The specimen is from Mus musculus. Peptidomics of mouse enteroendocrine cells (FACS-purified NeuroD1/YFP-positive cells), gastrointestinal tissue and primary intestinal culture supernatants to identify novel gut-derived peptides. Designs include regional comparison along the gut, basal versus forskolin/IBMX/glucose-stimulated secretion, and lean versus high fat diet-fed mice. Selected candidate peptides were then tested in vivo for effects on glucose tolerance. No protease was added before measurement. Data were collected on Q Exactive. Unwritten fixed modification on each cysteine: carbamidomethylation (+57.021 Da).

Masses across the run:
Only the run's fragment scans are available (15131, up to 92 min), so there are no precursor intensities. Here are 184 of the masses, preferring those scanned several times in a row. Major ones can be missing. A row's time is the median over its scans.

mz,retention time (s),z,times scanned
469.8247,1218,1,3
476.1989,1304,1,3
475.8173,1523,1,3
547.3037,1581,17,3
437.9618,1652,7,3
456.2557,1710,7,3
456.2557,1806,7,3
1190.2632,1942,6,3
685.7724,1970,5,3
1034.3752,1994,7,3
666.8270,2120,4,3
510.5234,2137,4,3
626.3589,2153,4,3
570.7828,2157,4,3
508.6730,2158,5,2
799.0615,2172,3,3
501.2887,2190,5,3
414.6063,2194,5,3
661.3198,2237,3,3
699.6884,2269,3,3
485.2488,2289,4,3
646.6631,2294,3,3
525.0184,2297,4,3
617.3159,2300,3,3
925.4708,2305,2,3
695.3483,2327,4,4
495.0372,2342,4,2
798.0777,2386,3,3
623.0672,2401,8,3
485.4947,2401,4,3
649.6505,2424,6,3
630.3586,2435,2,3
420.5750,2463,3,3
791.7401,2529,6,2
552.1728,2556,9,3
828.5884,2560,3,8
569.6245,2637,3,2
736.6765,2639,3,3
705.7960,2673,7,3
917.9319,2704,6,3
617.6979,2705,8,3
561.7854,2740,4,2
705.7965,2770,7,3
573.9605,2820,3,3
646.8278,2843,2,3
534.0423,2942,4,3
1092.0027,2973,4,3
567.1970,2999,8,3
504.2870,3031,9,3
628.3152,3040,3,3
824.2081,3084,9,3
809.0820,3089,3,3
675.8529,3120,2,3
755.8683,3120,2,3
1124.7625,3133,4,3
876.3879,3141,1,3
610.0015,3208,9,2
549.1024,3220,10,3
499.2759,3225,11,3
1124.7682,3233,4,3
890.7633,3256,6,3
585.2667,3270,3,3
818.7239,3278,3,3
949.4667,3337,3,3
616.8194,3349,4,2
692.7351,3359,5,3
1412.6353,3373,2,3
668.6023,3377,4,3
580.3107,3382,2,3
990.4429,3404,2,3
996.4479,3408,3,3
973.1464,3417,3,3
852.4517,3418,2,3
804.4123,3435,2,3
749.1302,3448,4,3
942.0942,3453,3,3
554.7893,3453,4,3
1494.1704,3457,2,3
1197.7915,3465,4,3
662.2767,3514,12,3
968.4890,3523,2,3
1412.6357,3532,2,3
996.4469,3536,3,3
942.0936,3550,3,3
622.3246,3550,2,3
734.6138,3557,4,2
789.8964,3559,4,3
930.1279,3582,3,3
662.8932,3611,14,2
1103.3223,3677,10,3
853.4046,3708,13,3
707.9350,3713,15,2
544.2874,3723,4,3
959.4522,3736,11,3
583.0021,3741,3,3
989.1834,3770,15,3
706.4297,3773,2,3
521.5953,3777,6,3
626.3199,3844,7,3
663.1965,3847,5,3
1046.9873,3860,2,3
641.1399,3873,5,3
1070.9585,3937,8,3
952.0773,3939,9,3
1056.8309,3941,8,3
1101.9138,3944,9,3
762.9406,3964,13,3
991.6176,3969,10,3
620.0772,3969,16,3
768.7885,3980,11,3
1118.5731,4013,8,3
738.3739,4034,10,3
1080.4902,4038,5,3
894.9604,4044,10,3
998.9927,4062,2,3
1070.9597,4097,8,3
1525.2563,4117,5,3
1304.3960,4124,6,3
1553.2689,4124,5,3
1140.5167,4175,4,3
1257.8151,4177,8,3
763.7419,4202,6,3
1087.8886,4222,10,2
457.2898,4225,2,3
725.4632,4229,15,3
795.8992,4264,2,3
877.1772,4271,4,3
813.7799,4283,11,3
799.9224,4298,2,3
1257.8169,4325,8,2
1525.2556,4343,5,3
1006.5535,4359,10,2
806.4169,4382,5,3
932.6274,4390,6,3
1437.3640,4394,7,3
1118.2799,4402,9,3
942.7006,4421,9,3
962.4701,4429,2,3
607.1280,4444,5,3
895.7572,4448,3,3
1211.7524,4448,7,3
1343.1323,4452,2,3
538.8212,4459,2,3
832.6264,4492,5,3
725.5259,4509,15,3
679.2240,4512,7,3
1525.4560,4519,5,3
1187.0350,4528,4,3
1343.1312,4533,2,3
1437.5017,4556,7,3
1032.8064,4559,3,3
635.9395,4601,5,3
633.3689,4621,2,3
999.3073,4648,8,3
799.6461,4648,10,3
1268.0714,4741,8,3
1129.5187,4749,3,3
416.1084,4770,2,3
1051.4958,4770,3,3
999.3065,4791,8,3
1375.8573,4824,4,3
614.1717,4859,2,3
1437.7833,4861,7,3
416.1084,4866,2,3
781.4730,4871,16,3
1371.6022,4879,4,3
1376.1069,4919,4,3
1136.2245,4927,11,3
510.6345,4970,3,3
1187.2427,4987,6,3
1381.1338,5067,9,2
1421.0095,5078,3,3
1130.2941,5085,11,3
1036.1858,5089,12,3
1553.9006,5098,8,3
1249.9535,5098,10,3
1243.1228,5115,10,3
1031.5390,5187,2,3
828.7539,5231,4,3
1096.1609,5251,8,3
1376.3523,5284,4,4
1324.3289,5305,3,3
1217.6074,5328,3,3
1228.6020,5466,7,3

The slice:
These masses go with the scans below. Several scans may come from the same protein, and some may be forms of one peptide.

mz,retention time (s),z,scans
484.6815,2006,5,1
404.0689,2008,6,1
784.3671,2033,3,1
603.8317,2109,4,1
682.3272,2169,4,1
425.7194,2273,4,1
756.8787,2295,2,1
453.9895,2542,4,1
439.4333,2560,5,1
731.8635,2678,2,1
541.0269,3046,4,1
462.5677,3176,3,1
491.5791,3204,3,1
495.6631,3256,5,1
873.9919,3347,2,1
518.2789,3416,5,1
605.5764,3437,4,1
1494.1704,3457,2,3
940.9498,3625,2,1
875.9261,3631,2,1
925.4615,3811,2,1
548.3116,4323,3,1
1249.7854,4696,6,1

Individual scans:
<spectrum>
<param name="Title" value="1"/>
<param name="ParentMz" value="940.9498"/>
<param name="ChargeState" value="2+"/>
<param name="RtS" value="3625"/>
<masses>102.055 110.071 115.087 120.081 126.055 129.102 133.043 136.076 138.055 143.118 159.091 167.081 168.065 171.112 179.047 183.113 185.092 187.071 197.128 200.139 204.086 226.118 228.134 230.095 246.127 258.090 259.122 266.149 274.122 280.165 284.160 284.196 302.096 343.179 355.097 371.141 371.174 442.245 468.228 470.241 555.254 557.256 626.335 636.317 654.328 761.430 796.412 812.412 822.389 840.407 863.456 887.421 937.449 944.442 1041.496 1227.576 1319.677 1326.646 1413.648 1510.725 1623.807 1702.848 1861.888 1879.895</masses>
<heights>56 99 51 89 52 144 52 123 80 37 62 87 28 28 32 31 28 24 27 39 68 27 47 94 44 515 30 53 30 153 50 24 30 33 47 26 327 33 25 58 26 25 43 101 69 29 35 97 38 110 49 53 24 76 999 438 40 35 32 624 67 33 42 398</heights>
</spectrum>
Peak identities: y1 (179.047), y7 (887.421), y8 (944.442), y9 (1041.496), y10 (1227.576), y11 (1326.646), y13 (1510.725), y14 (1623.807), y14++ (812.412), b2 (258.090), b3 (371.174), b4 (468.228), b5 (555.254), b6 (654.328), b7 (840.407), b8 (937.449), b15 (1702.848), b6-H2O (636.317), b7-H2O (822.389), a2 (230.095), a3 (343.179), a6 (626.335), internal PS-H2O (167.081), internal PS (185.092), internal PV (197.128), internal CL-CO (246.127), internal PSV-H2O (266.149), internal CL (274.122), internal PSV (284.160), internal PSVW (470.241), imm C(cam) (133.043), imm W (159.091)
Suggested sequence: PCLPSVWPGPCRPVVC
P(correct): 99%
Other candidates: none in contention
From: Small proline-rich protein 2A1 (Sprr2a1, Q9CQK8)

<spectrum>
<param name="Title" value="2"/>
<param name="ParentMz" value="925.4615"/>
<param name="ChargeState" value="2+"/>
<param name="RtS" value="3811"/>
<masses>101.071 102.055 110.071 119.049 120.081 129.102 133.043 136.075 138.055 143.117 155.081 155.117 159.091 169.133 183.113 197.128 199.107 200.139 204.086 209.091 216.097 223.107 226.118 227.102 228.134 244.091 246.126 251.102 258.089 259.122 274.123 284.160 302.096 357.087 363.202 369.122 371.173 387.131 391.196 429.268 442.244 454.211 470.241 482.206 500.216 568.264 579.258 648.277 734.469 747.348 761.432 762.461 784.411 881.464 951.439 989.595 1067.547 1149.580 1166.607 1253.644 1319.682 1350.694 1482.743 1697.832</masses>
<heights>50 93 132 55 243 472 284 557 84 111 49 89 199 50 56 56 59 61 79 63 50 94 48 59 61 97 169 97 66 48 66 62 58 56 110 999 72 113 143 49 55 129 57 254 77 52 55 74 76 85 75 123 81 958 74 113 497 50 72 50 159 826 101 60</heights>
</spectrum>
Peak identities: y7 (784.411), y8 (881.464), y9 (1067.547), y10 (1166.607), y11 (1253.644), y12 (1350.694), b2 (227.102), b3 (387.131), b4 (500.216), y10-NH3 (1149.580), b2-H2O (209.091), b3-H2O (369.122), b4-H2O (482.206), b5-H2O (579.258), b8-H2O (951.439), a1 (102.055), a2 (199.107), internal PG (155.081), internal PV-CO (169.133), internal PV (197.128), internal CL-CO (246.126), internal PC (258.089), internal CL (274.123), internal PSV (284.160), internal PCL (371.173), internal PSVW (470.241), internal PGPCR (568.264), imm C(cam) (133.043), imm W (159.091)
Suggested sequence: EPCLPSVWPGPCRPVV
P(correct): 99%
Other candidates: none in contention
From: Small proline-rich protein 2A1 (Sprr2a1, Q9CQK8)

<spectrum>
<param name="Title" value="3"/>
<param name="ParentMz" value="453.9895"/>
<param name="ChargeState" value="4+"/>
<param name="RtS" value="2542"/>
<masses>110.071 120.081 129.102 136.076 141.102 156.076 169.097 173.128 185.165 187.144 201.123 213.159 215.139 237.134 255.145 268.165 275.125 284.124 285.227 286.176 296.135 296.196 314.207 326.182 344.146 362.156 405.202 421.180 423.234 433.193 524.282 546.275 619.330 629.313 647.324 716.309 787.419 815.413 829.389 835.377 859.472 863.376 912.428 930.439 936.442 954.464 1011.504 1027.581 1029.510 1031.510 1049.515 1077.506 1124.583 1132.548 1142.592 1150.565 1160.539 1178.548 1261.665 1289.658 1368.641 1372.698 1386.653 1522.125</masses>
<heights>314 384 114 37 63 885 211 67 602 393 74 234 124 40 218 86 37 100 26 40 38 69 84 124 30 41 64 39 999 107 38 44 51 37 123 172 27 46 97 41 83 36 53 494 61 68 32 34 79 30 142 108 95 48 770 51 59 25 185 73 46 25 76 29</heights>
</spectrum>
Peak identities: y1 (156.076), y2 (255.145), y3 (326.182), y4 (423.234), y5 (524.282), y9 (954.464), y13 (1386.653), b2 (213.159), b3 (314.207), b8 (859.472), b11 (1142.592), b12 (1289.658), y2-H2O (237.134), y13-H2O (1368.641), b3-H2O (296.196), b11-H2O (1124.583), b13-H2O (1372.698), a2 (185.165), a12 (1261.665), internal PA-CO (141.102), internal PA (169.097), internal VT-CO (173.128), internal TL-CO (187.144), internal VT (201.123), internal TL (215.139), internal PAV (268.165), internal HH (275.125), internal PAD (284.124), internal TLA (286.176), internal ASH (296.135), internal SHH-H2O (344.146), internal SHH (362.156), internal HPAD (421.180), internal ASHH (433.193), imm H (110.071), imm F (120.081)
Suggested sequence: LVTLASHHPADFTPAVH
P(correct): 99%
Other candidates: none in contention
From: Hemoglobin subunit alpha (Hba, P01942) (or a close relative)

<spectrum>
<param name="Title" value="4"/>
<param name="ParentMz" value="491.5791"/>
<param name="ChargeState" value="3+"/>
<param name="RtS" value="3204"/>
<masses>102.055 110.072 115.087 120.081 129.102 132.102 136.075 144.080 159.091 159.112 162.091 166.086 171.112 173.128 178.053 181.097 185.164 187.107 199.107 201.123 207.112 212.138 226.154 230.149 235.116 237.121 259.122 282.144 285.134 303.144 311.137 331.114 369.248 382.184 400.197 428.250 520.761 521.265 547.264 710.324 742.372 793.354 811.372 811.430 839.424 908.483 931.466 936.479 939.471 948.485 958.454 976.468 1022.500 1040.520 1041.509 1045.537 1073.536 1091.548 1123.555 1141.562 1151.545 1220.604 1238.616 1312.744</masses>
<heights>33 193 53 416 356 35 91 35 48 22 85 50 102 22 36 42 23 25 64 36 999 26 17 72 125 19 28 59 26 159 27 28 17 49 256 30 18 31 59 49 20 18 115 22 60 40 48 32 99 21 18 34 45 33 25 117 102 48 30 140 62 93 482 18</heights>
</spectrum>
Peak identities: y1 (166.086), y2 (303.144), y3 (400.197), y4 (547.264), y5 (710.324), y6 (811.372), y7 (939.471), y8 (1040.520), y8++ (520.761), y9 (1141.562), y10 (1238.616), b9 (1073.536), y2-H2O (285.134), y3-H2O (382.184), y8-H2O (1022.500), y9-H2O (1123.555), y10-H2O (1220.604), a2 (207.112), a9 (1045.537), internal PT-CO (171.112), internal PT-H2O (181.097), internal PT (199.107), internal TK-H2O (212.138), internal TK (230.149), internal YF (311.137), internal PTTK (428.250), imm H (110.072), imm F (120.081), imm Y (136.075)
Suggested sequence: SFPTTKTYFPHF
P(correct): 99%
Other candidates: none in contention
From: Hemoglobin subunit alpha (Hba, P01942) (or a close relative)

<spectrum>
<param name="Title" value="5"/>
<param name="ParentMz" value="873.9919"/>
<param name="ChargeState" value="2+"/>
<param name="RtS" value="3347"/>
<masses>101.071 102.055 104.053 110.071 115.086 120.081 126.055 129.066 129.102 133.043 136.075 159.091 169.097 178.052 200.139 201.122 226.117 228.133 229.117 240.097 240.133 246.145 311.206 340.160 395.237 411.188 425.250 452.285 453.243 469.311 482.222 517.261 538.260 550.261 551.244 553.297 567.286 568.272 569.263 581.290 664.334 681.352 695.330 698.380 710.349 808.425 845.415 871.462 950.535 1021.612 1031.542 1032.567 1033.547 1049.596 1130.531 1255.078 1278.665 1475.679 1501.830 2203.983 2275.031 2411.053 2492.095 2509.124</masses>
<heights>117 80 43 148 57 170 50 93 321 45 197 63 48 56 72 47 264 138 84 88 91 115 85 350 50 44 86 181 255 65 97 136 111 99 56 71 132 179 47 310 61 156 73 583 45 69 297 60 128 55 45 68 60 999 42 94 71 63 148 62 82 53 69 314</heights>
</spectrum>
Peak identities: y2 (246.145), y6 (698.380), y12 (1278.665), b4 (469.311), b9 (950.535), b10 (1049.596), b14 (1501.830), y2-H2O (228.133), y2-NH3 (229.117), y6-NH3 (681.352), b4-NH3 (452.285), b10-NH3 (1032.567), internal PQN (340.160), internal PPSE (411.188), internal PQNL (453.243), internal PPSEA (482.222), internal PQNLN (567.286), internal PPSEAV (581.290), imm Q (101.071), imm E (102.055)
Suggested sequence: KILNPPSEAVPQNLNL
P(correct): 90%
Other candidates: none in contention
From: BPI fold-containing family A member 2 (Bpifa2, P07743)

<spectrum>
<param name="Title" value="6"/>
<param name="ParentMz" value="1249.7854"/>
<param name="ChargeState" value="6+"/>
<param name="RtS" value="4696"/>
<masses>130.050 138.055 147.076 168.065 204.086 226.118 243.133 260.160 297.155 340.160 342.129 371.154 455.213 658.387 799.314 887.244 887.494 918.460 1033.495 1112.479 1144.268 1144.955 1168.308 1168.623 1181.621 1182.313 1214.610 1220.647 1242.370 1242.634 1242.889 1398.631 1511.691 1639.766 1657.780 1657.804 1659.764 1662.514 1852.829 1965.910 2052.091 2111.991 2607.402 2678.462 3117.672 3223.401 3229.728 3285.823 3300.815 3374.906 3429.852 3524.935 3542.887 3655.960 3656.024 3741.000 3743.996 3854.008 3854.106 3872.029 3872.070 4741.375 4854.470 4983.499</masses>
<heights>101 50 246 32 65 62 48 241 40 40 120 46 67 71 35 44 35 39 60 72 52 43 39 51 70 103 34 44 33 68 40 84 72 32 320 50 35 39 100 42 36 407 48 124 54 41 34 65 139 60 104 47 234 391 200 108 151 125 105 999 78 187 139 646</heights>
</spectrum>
Peak identities: -
Suggested sequence: not identified

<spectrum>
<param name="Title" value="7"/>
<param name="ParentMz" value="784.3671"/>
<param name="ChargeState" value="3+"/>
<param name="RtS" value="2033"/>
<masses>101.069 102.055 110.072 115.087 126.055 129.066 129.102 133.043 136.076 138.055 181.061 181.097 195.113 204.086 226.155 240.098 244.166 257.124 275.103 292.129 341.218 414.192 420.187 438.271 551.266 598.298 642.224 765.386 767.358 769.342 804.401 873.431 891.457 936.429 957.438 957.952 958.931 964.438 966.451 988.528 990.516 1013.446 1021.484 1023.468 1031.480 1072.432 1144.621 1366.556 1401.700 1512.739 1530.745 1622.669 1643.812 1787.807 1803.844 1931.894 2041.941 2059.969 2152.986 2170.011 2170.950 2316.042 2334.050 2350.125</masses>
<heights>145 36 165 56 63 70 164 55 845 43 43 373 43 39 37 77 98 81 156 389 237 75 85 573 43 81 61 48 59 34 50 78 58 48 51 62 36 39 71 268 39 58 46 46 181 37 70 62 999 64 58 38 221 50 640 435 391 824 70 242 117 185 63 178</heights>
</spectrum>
Peak identities: y2 (244.166), y3 (341.218), y4 (438.271), y5 (598.298), y9 (988.528), y10 (1144.621), y12 (1401.700), y13++ (765.386), y14 (1643.812), y15 (1803.844), y16 (1931.894), y16++ (966.451), y17 (2059.969), b2 (292.129), b3 (420.187), y1-H2O (129.102), y2-H2O (226.155), y13-NH3 (1512.739), y16-NH3++ (957.952), b2-NH3 (275.103), internal PP (195.113), internal QQ (257.124), internal PCR (414.192), internal PPPVC (551.266), imm Q (101.069), imm C(cam) (133.043), imm Y (136.076)
Suggested sequence: YQQQCNQPCRPPPVCPPPK
P(correct): 99%
Other candidates: none in contention
From: Small proline-rich protein 2A1 (Sprr2a1, Q9CQK8)

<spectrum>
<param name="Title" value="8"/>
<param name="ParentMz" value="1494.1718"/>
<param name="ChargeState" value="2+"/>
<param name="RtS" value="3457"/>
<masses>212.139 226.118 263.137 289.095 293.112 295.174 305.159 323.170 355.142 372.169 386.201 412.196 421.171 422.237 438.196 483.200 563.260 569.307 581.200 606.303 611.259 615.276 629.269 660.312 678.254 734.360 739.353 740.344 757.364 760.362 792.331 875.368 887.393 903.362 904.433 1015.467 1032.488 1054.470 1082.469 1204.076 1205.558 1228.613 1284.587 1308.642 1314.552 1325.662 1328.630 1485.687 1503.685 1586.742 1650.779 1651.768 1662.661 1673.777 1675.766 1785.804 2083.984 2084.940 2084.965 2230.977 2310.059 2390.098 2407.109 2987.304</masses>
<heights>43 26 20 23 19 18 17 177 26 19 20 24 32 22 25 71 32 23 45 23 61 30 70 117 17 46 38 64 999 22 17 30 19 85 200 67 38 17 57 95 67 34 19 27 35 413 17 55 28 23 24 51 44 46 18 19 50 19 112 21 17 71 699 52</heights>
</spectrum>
Peak identities: y4 (563.260), y5 (660.312), y6 (757.364), y7 (904.433), y8 (1032.488), y10 (1228.613), y11 (1325.662), y12 (1485.687), y13 (1586.742), y14 (1673.777), y17 (2084.965), y19 (2310.059), y20 (2407.109), y20++ (1204.076), b2 (293.112), b3 (421.171), b4 (581.200), b5 (678.254), b7 (903.362), b10 (1314.552), b13 (1662.661), b18 (2230.977), y3-NH3 (386.201), y6-NH3 (740.344), y8-NH3 (1015.467), y11-NH3 (1308.642), y20-NH3 (2390.098), a7 (875.368), precursor (2987.304), internal PQ (226.118), internal QC (289.095), internal PPQ (323.170), internal CPP (355.142), internal QPW (412.196), internal PPVQ (422.237), internal QCPP (483.200), internal PPVQF (569.307), internal PPQPW (606.303), internal PPCQQ (611.259), internal PPQPWQ (734.360)
Suggested sequence: YEQCPPQPWQSTCPPVQFPPCQQK
P(correct): 99%
Other candidates: none in contention
From: Small proline-rich protein 2A1 (Sprr2a1, Q9CQK8)

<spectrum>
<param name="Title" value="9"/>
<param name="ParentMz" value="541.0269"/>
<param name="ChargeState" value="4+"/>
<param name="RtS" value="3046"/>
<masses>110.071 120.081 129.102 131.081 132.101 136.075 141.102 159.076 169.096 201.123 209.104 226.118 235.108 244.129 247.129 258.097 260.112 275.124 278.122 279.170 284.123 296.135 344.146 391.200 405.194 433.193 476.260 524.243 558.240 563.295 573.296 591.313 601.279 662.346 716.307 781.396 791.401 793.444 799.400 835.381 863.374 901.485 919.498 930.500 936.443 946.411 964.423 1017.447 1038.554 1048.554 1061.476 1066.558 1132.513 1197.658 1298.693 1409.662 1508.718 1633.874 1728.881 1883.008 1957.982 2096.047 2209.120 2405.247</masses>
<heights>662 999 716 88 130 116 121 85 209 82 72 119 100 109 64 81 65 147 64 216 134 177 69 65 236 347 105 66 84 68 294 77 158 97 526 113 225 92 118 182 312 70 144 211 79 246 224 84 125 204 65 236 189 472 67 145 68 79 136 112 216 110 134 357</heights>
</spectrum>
Peak identities: y1 (132.101), y2 (279.170), y7 (793.444), y8 (930.500), y11 (1197.658), y12 (1298.693), y16 (1728.881), b2 (159.076), b3 (296.135), b4 (433.193), b6 (601.279), b7 (716.307), b8 (863.374), b9 (964.423), b10 (1061.476), b11 (1132.513), b3-H2O (278.122), b9-H2O (946.411), a2 (131.081), a4 (405.194), a8 (835.381), internal PA-CO (141.102), internal PA (169.096), internal SL (201.123), internal HA (209.104), internal DK (244.129), internal HH-CO (247.129), internal HH (275.124), internal PAD (284.123), internal PAVHA (476.260), internal PAVHAS (563.295), imm H (110.071), imm F (120.081)
Suggested sequence: ASHHPADFTPAVHASLDKFL
P(correct): 50%
Other candidates: ASHHPADFTPAVHASLDKFI (prob. 50%)
The sequence fits with Ile and with Leu.
From: Hemoglobin subunit alpha (Hba, P01942) (or a close relative)

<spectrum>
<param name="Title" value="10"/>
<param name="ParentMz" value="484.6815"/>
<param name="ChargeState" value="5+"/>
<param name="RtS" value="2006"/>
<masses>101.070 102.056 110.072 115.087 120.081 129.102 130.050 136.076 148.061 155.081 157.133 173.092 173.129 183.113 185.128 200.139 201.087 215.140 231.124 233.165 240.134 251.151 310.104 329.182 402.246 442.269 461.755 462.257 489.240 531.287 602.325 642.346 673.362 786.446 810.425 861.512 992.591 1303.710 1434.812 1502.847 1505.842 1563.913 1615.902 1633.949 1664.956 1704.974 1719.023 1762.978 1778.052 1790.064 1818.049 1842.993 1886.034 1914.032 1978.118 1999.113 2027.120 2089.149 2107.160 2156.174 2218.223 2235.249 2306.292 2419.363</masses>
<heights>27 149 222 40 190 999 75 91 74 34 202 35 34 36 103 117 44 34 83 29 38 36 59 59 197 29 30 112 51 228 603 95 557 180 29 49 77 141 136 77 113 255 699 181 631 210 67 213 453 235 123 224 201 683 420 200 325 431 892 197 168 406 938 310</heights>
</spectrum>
Peak identities: y3 (402.246), y4 (531.287), y5 (602.325), y6 (673.362), y7 (786.446), y8++ (462.257), y13 (1563.913), y14 (1664.956), y15 (1778.052), y17 (1978.118), y18 (2107.160), y19 (2235.249), y20 (2306.292), b2 (185.128), b4 (442.269), b6 (642.346), b14 (1633.949), b16 (1818.049), y18-H2O (2089.149), y19-NH3 (2218.223), a2 (157.133), a16 (1790.064), precursor (2419.363), internal EA-CO (173.092), internal AK (200.139), internal EA (201.087), internal LT (215.140), internal HL (251.151), internal AKE (329.182), imm E (102.056), imm H (110.072)
Suggested sequence: LAKEAELTKVREKHLAAENRL
P(correct): 99%
Other candidates: none in contention
From: Myosin-9 (Myh9, Q8VDD5)

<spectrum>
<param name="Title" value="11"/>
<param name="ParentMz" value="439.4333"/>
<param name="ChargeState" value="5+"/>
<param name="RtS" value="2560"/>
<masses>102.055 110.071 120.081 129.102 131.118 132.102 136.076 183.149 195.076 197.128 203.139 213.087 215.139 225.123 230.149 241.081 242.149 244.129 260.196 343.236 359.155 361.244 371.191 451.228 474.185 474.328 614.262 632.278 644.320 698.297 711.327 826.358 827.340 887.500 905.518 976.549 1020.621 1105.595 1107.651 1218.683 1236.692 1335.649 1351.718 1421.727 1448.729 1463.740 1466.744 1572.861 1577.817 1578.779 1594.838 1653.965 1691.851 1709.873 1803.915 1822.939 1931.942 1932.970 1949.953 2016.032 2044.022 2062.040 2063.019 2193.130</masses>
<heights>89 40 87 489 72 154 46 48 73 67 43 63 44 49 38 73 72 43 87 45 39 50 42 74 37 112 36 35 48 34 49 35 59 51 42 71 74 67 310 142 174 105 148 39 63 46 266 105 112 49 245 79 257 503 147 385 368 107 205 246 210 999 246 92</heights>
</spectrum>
Peak identities: y1 (132.102), y2 (203.139), y8 (1020.621), y9 (1107.651), y10 (1236.692), y11 (1351.718), y12 (1466.744), y13 (1594.838), y14 (1709.873), y15 (1822.939), b2 (242.149), b3 (371.191), b17 (2062.040), y10-H2O (1218.683), y12-H2O (1448.729), y13-NH3 (1577.817), y14-H2O (1691.851), y17-NH3 (2063.019), b2-NH3 (225.123), b17-H2O (2044.022), precursor (2193.130), internal DK (244.129), internal DKD (359.155), internal DKDD (474.185), imm E (102.055), imm Y (136.076)
Suggested sequence: IQELDKDDESLRKYKEAL
P(correct): 99%
Other candidates: none in contention
From: Rho GDP-dissociation inhibitor 1 (Arhgdia, Q99PT1)

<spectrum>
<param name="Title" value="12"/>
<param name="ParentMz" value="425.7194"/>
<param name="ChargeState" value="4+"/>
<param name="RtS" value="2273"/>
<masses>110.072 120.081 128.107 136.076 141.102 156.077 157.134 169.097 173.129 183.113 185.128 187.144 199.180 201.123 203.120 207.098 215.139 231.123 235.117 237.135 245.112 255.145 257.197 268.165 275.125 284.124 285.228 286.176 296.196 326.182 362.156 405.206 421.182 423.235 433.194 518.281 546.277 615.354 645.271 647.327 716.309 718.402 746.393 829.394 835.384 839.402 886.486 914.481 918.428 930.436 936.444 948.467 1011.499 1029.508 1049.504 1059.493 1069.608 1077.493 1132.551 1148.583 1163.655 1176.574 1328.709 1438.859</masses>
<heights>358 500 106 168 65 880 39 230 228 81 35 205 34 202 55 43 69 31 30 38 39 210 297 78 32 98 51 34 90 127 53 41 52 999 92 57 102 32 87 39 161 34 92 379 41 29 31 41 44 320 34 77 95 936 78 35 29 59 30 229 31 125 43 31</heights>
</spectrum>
Compared with scan 3, this peptide measures about 113.08 Da lighter. The peaks in common include scan 3's y1, y2, y3 and y4. Moved by the same mass: scan 3's b3 to 201.123 (b2 here), b8 to 746.393 (b7 here), b11 to 1029.508 (b10 here), b12 to 1176.574 (b11 here).
Peak identities: y1 (156.077), y2 (255.145), y3 (326.182), y4 (423.235), b2 (201.123), b7 (746.393), b9 (914.481), b10 (1029.508), b11 (1176.574), y2-H2O (237.135), y8-H2O (839.402), b2-H2O (183.113), b3-H2O (296.196), b10-H2O (1011.499), a2 (173.129), a7 (718.402), a9 (886.486), a11 (1148.583), internal PA-CO (141.102), internal LA-CO (157.134), internal PA (169.097), internal LA (185.128), internal TL-CO (187.144), internal TL (215.139), internal HP (235.117), internal PAV (268.165), internal HH (275.125), internal PAD (284.124), internal TLA (286.176), internal SHH (362.156), internal HPAD (421.182), internal ASHH (433.194), imm H (110.072), imm F (120.081)
Suggested sequence: VTLASHHPADFTPAVH
P(correct): 99%
Other candidates: none in contention
From: Hemoglobin subunit alpha (Hba, P01942) (or a close relative)

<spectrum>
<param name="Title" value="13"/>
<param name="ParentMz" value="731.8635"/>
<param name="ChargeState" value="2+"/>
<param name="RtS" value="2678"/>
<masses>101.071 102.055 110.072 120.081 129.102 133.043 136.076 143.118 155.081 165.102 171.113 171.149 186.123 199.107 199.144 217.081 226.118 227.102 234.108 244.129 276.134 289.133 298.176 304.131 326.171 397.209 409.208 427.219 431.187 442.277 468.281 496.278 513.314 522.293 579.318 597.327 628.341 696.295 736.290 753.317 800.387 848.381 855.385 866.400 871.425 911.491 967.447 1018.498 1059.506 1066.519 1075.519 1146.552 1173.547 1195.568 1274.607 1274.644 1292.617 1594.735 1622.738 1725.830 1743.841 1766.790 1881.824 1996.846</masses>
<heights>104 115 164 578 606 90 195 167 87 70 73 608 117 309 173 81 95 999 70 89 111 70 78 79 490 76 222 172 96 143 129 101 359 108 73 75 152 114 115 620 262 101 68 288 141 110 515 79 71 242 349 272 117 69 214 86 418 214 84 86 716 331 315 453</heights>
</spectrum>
Peak identities: y2 (234.108), y6 (696.295), y7 (753.317), y8 (866.400), y9 (967.447), y10 (1066.519), y11 (1195.568), y12 (1292.617), b2 (171.113), b4 (397.209), b5 (496.278), b6 (597.327), y1-H2O (102.055), y2-NH3 (217.081), y7-NH3 (736.290), y8-H2O (848.381), y12-H2O (1274.607), b6-H2O (579.318), a2 (143.118), a5 (468.281), internal PEV (326.171), internal PEVT (427.219), imm C(cam) (133.043)
Suggested sequence: GLPEVTIGKCSSNT
P(correct): 99%
Other candidates: none in contention
From: BPI fold-containing family A member 2 (Bpifa2, P07743)

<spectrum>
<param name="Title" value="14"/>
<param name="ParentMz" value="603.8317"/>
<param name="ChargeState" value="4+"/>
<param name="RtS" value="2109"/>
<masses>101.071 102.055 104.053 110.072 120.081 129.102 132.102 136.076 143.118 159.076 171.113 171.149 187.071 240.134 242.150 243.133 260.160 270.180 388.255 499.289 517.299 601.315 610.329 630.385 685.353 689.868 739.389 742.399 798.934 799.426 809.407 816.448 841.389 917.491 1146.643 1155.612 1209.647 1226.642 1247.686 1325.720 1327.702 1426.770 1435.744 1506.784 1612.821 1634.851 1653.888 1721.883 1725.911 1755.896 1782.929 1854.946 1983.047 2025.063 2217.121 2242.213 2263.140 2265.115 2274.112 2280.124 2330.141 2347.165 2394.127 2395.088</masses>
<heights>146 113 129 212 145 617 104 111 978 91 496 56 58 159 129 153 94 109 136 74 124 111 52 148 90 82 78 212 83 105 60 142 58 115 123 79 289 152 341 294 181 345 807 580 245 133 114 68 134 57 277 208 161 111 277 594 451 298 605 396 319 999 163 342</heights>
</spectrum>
Peak identities: y1 (132.102), y2 (260.160), y3 (388.255), y4 (517.299), y5 (630.385), y7 (816.448), y8 (917.491), y21 (2242.213), b2 (171.113), b3 (270.180), b16++ (798.934), b17 (1653.888), b18 (1782.929), b20 (2025.063), y2-H2O (242.150), y2-NH3 (243.133), y4-H2O (499.289), y6-NH3 (742.399), y7-NH3 (799.426), a2 (143.118), imm Q (101.071), imm E (102.055), imm H (110.072)
Suggested sequence: AVVASSHKGKKDSSITGELEKQL
P(correct): 90%
Other candidates: none in contention
From: Myosin-11 (Myh11, O08638)

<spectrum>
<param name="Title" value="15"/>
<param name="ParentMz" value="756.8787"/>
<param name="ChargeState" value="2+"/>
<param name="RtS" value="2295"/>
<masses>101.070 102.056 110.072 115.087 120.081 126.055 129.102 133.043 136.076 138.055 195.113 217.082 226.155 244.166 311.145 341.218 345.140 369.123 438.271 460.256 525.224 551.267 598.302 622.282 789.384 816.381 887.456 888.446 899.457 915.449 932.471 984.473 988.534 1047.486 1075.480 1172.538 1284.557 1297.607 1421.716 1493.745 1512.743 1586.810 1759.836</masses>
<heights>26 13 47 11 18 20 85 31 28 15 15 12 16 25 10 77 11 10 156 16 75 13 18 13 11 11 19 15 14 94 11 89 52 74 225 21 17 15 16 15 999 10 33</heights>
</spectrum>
Against scan 7, this peptide measures about 838.34 Da lighter. Recurring here: scan 7's y2, y3, y4, y5 and y9.
Peak identities: y2 (244.166), y3 (341.218), y4 (438.271), y5 (598.302), y9 (988.534), b3 (369.123), b4 (525.224), b5 (622.282), b7 (816.381), b8 (915.449), b9 (1075.480), b10 (1172.538), y1-H2O (129.102), y2-H2O (226.155), a8 (887.456), a9 (1047.486), precursor (1512.743), internal PPPVC (551.267), imm Q (101.070), imm C(cam) (133.043)
Suggested sequence: (-17.03)-QPCRPPPVCPPPK
P(correct): 99%
Other candidates: none in contention
From: Small proline-rich protein 2A1 (Sprr2a1, Q9CQK8)

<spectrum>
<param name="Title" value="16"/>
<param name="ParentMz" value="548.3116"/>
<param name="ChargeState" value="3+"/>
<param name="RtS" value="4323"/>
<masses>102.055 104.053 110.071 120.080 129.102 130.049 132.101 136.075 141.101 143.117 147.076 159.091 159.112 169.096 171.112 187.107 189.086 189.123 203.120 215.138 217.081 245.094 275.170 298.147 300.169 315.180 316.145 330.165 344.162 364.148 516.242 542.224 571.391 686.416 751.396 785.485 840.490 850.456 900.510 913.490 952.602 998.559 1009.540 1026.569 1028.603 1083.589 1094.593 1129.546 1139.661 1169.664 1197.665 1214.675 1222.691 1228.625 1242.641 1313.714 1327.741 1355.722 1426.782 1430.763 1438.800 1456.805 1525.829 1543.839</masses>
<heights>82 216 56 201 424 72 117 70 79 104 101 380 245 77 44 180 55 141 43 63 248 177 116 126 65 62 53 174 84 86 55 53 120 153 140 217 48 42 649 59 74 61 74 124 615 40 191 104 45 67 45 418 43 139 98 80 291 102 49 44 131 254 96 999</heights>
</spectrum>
Peak identities: y1 (132.101), y2 (189.123), y5 (571.391), y6 (686.416), y7 (785.485), y8 (900.510), y9 (1028.603), y10 (1214.675), y12 (1456.805), y13 (1543.839), b2 (187.107), b3 (316.145), b10 (1228.625), y2-H2O (171.112), y10-NH3 (1197.665), y12-H2O (1438.800), y13-H2O (1525.829), b2-H2O (169.096), a2 (159.112), internal SE-CO (189.086), internal SE (217.081), internal LW (300.169), internal WK (315.180), internal SEL (330.165), internal SELW (516.242), imm E (102.055), imm W (159.091)
Suggested sequence: VSELWKDVDRIIGL
P(correct): 99%
Other candidates: none in contention
From: Myosin-9 (Myh9, Q8VDD5)

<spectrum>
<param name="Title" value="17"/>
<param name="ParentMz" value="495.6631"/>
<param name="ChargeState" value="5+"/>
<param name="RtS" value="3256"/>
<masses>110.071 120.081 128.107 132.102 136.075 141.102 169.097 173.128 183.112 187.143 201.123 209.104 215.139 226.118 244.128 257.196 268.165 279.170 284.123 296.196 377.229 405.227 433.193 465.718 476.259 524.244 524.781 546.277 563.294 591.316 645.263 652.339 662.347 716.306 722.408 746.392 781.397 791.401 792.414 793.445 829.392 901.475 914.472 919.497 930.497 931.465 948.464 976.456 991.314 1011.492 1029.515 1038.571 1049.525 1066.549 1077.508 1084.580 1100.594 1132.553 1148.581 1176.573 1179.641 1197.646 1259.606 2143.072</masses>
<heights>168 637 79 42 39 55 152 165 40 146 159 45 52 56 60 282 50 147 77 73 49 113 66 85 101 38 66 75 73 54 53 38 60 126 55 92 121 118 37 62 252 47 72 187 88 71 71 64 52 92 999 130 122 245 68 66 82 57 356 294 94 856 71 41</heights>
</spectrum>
Peak identities: y1 (132.102), y2 (279.170), y6 (722.408), y7 (793.445), y8 (930.497), y10 (1100.594), y11 (1197.646), y22+++ (792.414), b2 (201.123), b7 (746.392), b9 (914.472), b10 (1029.515), b11 (1176.573), y11-H2O (1179.641), y20-H2O (2143.072), b2-H2O (183.112), b3-H2O (296.196), b6-H2O (591.316), b10-H2O (1011.492), b12-H2O (1259.606), a2 (173.128), a11 (1148.581), internal PA-CO (141.102), internal PA (169.097), internal TL-CO (187.143), internal HA (209.104), internal TL (215.139), internal DK (244.128), internal PAV (268.165), internal PAD (284.123), internal ASHH (433.193), internal PAVHA (476.259), internal PAVHAS (563.294), imm H (110.071), imm F (120.081)
Suggested sequence: VTLASHHPADFTPAVHASLDKFL
P(correct): 50%
Other candidates: VTLASHHPADFTPAVHASLDKFI (prob. 50%)
The sequence fits with Ile and with Leu.
From: Hemoglobin subunit alpha (Hba, P01942) (or a close relative)

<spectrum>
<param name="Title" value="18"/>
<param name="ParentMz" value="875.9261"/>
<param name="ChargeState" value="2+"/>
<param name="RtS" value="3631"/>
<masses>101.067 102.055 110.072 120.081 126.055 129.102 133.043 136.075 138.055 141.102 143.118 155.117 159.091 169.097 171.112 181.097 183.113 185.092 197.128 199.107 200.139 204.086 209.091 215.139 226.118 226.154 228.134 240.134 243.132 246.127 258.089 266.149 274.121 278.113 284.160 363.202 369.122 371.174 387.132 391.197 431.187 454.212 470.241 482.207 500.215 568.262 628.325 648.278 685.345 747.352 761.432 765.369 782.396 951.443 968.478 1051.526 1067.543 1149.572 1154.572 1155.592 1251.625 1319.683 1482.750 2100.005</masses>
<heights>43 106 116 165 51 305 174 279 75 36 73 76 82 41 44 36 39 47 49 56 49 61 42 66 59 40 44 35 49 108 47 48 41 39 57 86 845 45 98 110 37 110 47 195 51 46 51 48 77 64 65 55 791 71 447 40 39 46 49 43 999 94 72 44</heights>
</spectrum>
Against scan 2, the neutral mass is about 99.07 Da lighter. Shared peaks include that scan's b3 and b4. Shifted by that mass: that scan's y7 to 685.345 (y6 here), y8 to 782.396 (y7 here), y9 to 968.478 (y8 here), y10 to 1067.543 (y9 here), y11 to 1154.572 (y10 here).
Peak identities: y2 (215.139), y5 (628.325), y6 (685.345), y7 (782.396), y8 (968.478), y9 (1067.543), y10 (1154.572), y11 (1251.625), b3 (387.132), b4 (500.215), y2-H2O (197.128), b2-H2O (209.091), b3-H2O (369.122), b4-H2O (482.207), b7-H2O (765.369), b8-H2O (951.443), a1 (102.055), a2 (199.107), internal PS (185.092), internal CL-CO (246.127), internal PC (258.089), internal PSV-H2O (266.149), internal CL (274.121), internal PSV (284.160), internal PCL (371.174), internal PSVW (470.241), internal PGPCR (568.262), imm C(cam) (133.043), imm W (159.091)
Suggested sequence: EPCLPSVWPGPCRPV
P(correct): 99%
Other candidates: none in contention
From: Small proline-rich protein 2A1 (Sprr2a1, Q9CQK8)

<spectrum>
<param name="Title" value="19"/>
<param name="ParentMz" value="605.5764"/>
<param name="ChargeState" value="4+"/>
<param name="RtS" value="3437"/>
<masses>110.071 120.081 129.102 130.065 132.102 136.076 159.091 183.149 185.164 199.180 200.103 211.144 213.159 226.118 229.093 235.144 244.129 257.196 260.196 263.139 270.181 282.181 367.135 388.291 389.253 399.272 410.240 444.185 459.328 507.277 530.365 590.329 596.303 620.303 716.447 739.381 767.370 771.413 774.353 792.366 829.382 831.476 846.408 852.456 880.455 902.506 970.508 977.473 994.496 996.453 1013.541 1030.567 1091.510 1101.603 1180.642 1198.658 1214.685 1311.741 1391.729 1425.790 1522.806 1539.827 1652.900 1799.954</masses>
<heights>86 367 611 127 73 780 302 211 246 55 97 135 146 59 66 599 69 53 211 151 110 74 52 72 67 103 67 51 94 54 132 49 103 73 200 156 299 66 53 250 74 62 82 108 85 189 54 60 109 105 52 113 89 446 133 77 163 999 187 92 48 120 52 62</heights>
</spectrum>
Peak identities: y1 (132.102), y2 (260.196), y3 (388.291), y4 (459.328), y5 (530.365), y6 (716.447), y7 (831.476), y8 (902.506), y9 (1030.567), y10 (1101.603), y11 (1214.685), y12 (1311.741), y13 (1425.790), y14 (1539.827), y15 (1652.900), b2 (263.139), b5 (620.303), b6 (767.370), b7 (880.455), b8 (994.496), y9-NH3 (1013.541), y9-NH3++ (507.277), y14-NH3 (1522.806), b8-NH3 (977.473), b9-NH3 (1091.510), a2 (235.144), a6 (739.381), a7 (852.456), internal PL-CO (183.149), internal AQ (200.103), internal PL (211.144), internal NN (229.093), internal DK (244.129), internal KK (257.196), internal PLA (282.181), internal AAKK (399.272), internal PLAQ (410.240), internal ADWA (444.185), internal PLAQAD (596.303), imm F (120.081), imm Y (136.076), imm W (159.091)
Suggested sequence: YVDKNFINNPLAQADWAAKKL
P(correct): 99%
Other candidates: none in contention
From: Myosin-9 (Myh9, Q8VDD5)

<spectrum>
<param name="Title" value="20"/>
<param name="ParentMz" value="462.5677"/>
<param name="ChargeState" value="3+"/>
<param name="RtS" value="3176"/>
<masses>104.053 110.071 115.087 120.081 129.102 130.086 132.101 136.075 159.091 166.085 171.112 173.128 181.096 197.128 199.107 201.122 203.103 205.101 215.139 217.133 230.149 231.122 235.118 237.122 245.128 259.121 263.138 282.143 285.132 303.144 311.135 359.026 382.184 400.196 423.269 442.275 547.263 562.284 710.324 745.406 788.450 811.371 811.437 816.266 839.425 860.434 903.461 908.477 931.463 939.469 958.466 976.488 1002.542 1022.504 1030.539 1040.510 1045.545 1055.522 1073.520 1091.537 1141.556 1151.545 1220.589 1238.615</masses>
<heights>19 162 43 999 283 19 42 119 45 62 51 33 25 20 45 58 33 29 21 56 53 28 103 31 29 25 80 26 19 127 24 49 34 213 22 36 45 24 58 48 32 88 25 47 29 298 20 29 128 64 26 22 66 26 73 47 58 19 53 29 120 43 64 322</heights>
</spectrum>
Against scan 4, this peptide measures about 87.03 Da lighter. Shared peaks include that scan's y3, y4, y5, y6, y7, y8, y9 and y10.
Peak identities: y1 (166.085), y2 (303.144), y3 (400.196), y4 (547.263), y5 (710.324), y6 (811.371), y7 (939.469), y8 (1040.510), y9 (1141.556), y10 (1238.615), b2 (245.128), b7 (839.425), b10 (1220.589), y2-H2O (285.132), y3-H2O (382.184), y8-H2O (1022.504), y9-H2O++ (562.284), a2 (217.133), internal PT-CO (171.112), internal PT-H2O (181.096), internal PT (199.107), internal TT (203.103), internal TK (230.149), internal PH (235.118), internal YF (311.135), imm H (110.071), imm F (120.081), imm Y (136.075)
Suggested sequence: FPTTKTYFPHF
P(correct): 99%
Other candidates: none in contention
From: Hemoglobin subunit alpha (Hba, P01942) (or a close relative)

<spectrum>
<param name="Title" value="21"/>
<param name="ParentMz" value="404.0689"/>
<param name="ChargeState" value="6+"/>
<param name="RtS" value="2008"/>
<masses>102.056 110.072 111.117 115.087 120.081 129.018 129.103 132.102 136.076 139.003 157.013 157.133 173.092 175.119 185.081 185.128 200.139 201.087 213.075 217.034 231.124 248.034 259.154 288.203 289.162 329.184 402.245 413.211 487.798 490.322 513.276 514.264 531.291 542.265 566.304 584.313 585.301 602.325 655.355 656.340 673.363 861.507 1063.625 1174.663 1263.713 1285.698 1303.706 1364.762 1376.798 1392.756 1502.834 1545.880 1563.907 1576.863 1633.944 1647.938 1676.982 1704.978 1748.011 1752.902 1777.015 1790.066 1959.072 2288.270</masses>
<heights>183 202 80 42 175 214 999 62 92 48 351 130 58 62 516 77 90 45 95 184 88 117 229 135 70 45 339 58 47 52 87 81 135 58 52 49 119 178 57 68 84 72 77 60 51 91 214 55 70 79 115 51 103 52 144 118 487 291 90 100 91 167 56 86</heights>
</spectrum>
The same neutral mass as scan 10, at another charge and at about the same time. The peaks in common include scan 10's b2, b14, y3, y4, y5, y6 and y13.
Peak identities: y1 (132.102), y2 (288.203), y3 (402.245), y4 (531.291), y5 (602.325), y6 (673.363), y13 (1563.907), b2 (185.128), b14 (1633.944), b20 (2288.270), y4-H2O (513.276), y4-NH3 (514.264), y5-H2O (584.313), y5-NH3 (585.301), y6-H2O (655.355), y6-NH3 (656.340), y14-NH3 (1647.938), a2 (157.133), internal AKE (329.184), imm E (102.056), imm H (110.072)
Suggested sequence: LAKEAELTKVREKHLAAENRL
P(correct): 90%
Other candidates: none in contention
From: Myosin-9 (Myh9, Q8VDD5)

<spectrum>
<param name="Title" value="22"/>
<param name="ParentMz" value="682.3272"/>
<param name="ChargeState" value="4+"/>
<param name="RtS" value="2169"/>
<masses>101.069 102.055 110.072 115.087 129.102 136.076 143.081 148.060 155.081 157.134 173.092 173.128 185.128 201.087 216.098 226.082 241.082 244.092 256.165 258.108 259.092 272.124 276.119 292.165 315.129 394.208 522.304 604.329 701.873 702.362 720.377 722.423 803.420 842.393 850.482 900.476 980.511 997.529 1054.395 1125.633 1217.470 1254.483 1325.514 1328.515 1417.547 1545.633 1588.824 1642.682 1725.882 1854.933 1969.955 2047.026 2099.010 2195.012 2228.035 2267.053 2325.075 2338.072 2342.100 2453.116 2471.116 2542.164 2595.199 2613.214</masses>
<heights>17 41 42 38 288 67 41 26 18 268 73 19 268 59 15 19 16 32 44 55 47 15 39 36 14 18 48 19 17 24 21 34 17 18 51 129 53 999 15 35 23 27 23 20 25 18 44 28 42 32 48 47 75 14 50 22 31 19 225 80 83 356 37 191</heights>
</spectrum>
Peak identities: y1 (148.060), y2 (276.119), y5 (604.329), y7 (803.420), y8 (900.476), y9 (997.529), y10 (1125.633), y12++ (701.873), y14 (1588.824), y15 (1725.882), y16 (1854.933), y17 (1969.955), y18 (2099.010), y19 (2228.035), y20 (2342.100), y21 (2471.116), y22 (2542.164), y23 (2613.214), b2 (185.128), b3 (256.165), b21 (2338.072), y2-H2O (258.108), y2-NH3 (259.092), y9-NH3 (980.511), y20-NH3 (2325.075), y21-H2O (2453.116), y23-H2O (2595.199), a2 (157.134), internal AA-CO (115.087), internal AA (143.081), internal AE-CO (173.092), internal AE (201.087), internal EN-CO (216.098), internal EN-H2O (226.082), internal EN (244.092), internal AAE (272.124), internal YK (292.165), internal AEN (315.129), internal PPAQ (394.208), internal PPAQK (522.304), imm E (102.055), imm H (110.072), imm Y (136.076)
Suggested sequence: IAAENEEDEHSVNYKPPAQKSIQE
P(correct): 99%
Other candidates: none in contention
From: Rho GDP-dissociation inhibitor 1 (Arhgdia, Q99PT1)

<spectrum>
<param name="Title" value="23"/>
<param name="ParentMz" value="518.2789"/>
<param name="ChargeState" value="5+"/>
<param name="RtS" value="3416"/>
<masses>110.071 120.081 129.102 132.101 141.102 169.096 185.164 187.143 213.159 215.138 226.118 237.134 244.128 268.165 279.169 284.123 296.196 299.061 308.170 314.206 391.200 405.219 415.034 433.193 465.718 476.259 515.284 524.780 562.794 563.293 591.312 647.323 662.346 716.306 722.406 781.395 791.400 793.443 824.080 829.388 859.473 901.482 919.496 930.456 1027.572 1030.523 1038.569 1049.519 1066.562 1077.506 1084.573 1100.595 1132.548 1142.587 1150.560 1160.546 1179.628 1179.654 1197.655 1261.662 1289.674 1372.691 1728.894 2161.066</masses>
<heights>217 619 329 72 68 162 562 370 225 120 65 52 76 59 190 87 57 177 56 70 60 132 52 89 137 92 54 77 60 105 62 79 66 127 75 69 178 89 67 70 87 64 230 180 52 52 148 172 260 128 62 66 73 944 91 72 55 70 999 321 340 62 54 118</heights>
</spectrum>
Peak identities: y1 (132.101), y2 (279.169), y7 (793.443), y9++ (515.284), y10 (1100.595), y11 (1197.655), y16 (1728.894), y20 (2161.066), b2 (213.159), b3 (314.206), b7 (722.406), b8 (859.473), b10 (1027.572), b11 (1142.587), y11-H2O (1179.654), b3-H2O (296.196), b11-H2O++ (562.794), b13-H2O (1372.691), a2 (185.164), internal PA-CO (141.102), internal PA (169.096), internal TL-CO (187.143), internal TL (215.138), internal VH (237.134), internal DK (244.128), internal PAV (268.165), internal PAD (284.123), internal AVH (308.170), internal PAVH (405.219), internal ASHH (433.193), internal PAVHA (476.259), internal PAVHAS (563.293), imm H (110.071), imm F (120.081)
Suggested sequence: LVTLASHHPADFTPAVHASLDKFL
P(correct): 50%
Other candidates: LVTLASHHPADFTPAVHASLDKFI (prob. 50%)
The sequence fits with Ile and with Leu.
From: Hemoglobin subunit alpha (Hba, P01942) (or a close relative)

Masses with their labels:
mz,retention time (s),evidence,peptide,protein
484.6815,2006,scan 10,LAKEAELTKVREKHLAAENRL,Myh9
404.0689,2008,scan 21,LAKEAELTKVREKHLAAENRL,Myh9
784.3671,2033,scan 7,YQQQCNQPCRPPPVCPPPK,Sprr2a1
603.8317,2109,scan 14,AVVASSHKGKKDSSITGELEKQL,Myh11
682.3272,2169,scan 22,IAAENEEDEHSVNYKPPAQKSIQE,Arhgdia
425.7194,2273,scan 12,VTLASHHPADFTPAVH,Hba (or a close relative)
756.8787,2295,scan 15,(-17.03)-QPCRPPPVCPPPK,Sprr2a1
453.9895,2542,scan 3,LVTLASHHPADFTPAVH,Hba (or a close relative)
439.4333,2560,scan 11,IQELDKDDESLRKYKEAL,Arhgdia
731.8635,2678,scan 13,GLPEVTIGKCSSNT,Bpifa2
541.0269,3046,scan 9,ASHHPADFTPAVHASLDKFL (I or L uncertain),Hba (or a close relative)
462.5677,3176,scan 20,FPTTKTYFPHF,Hba (or a close relative)
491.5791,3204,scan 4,SFPTTKTYFPHF,Hba (or a close relative)
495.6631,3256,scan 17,VTLASHHPADFTPAVHASLDKFL (I or L uncertain),Hba (or a close relative)
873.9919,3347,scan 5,KILNPPSEAVPQNLNL,Bpifa2
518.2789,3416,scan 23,LVTLASHHPADFTPAVHASLDKFL (I or L uncertain),Hba (or a close relative)
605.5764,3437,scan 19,YVDKNFINNPLAQADWAAKKL,Myh9
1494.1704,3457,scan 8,YEQCPPQPWQSTCPPVQFPPCQQK,Sprr2a1
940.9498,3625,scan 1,PCLPSVWPGPCRPVVC,Sprr2a1
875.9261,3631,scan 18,EPCLPSVWPGPCRPV,Sprr2a1
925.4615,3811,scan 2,EPCLPSVWPGPCRPVV,Sprr2a1
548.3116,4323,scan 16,VSELWKDVDRIIGL,Myh9
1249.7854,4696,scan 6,unknown,-

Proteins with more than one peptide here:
- Scans 1, 2, 7, 8, 15 and 18: 6 peptides of Small proline-rich protein 2A1 (Sprr2a1, Q9CQK8). These scans cover residues 4-22 and 43-83 of its 83 residues.
- Scans 3, 4, 9, 12, 17, 20 and 23: 7 peptides of Hemoglobin subunit alpha (Hba, P01942). These scans cover residues 36-47 and 107-130 of its 142 residues.
- Scans 5 and 13: 2 peptides of BPI fold-containing family A member 2 (Bpifa2, P07743). These scans cover residues 33-48 and 152-165 of its 235 residues.
- Scans 10, 16, 19 and 21: 3 peptides of Myosin-9 (Myh9, Q8VDD5). These scans cover residues 11-31, 608-621 and 848-868 of its 1960 residues.
- Scans 11 and 22: 2 peptides of Rho GDP-dissociation inhibitor 1 (Arhgdia, Q99PT1). These scans cover residues 14-55 of its 204 residues.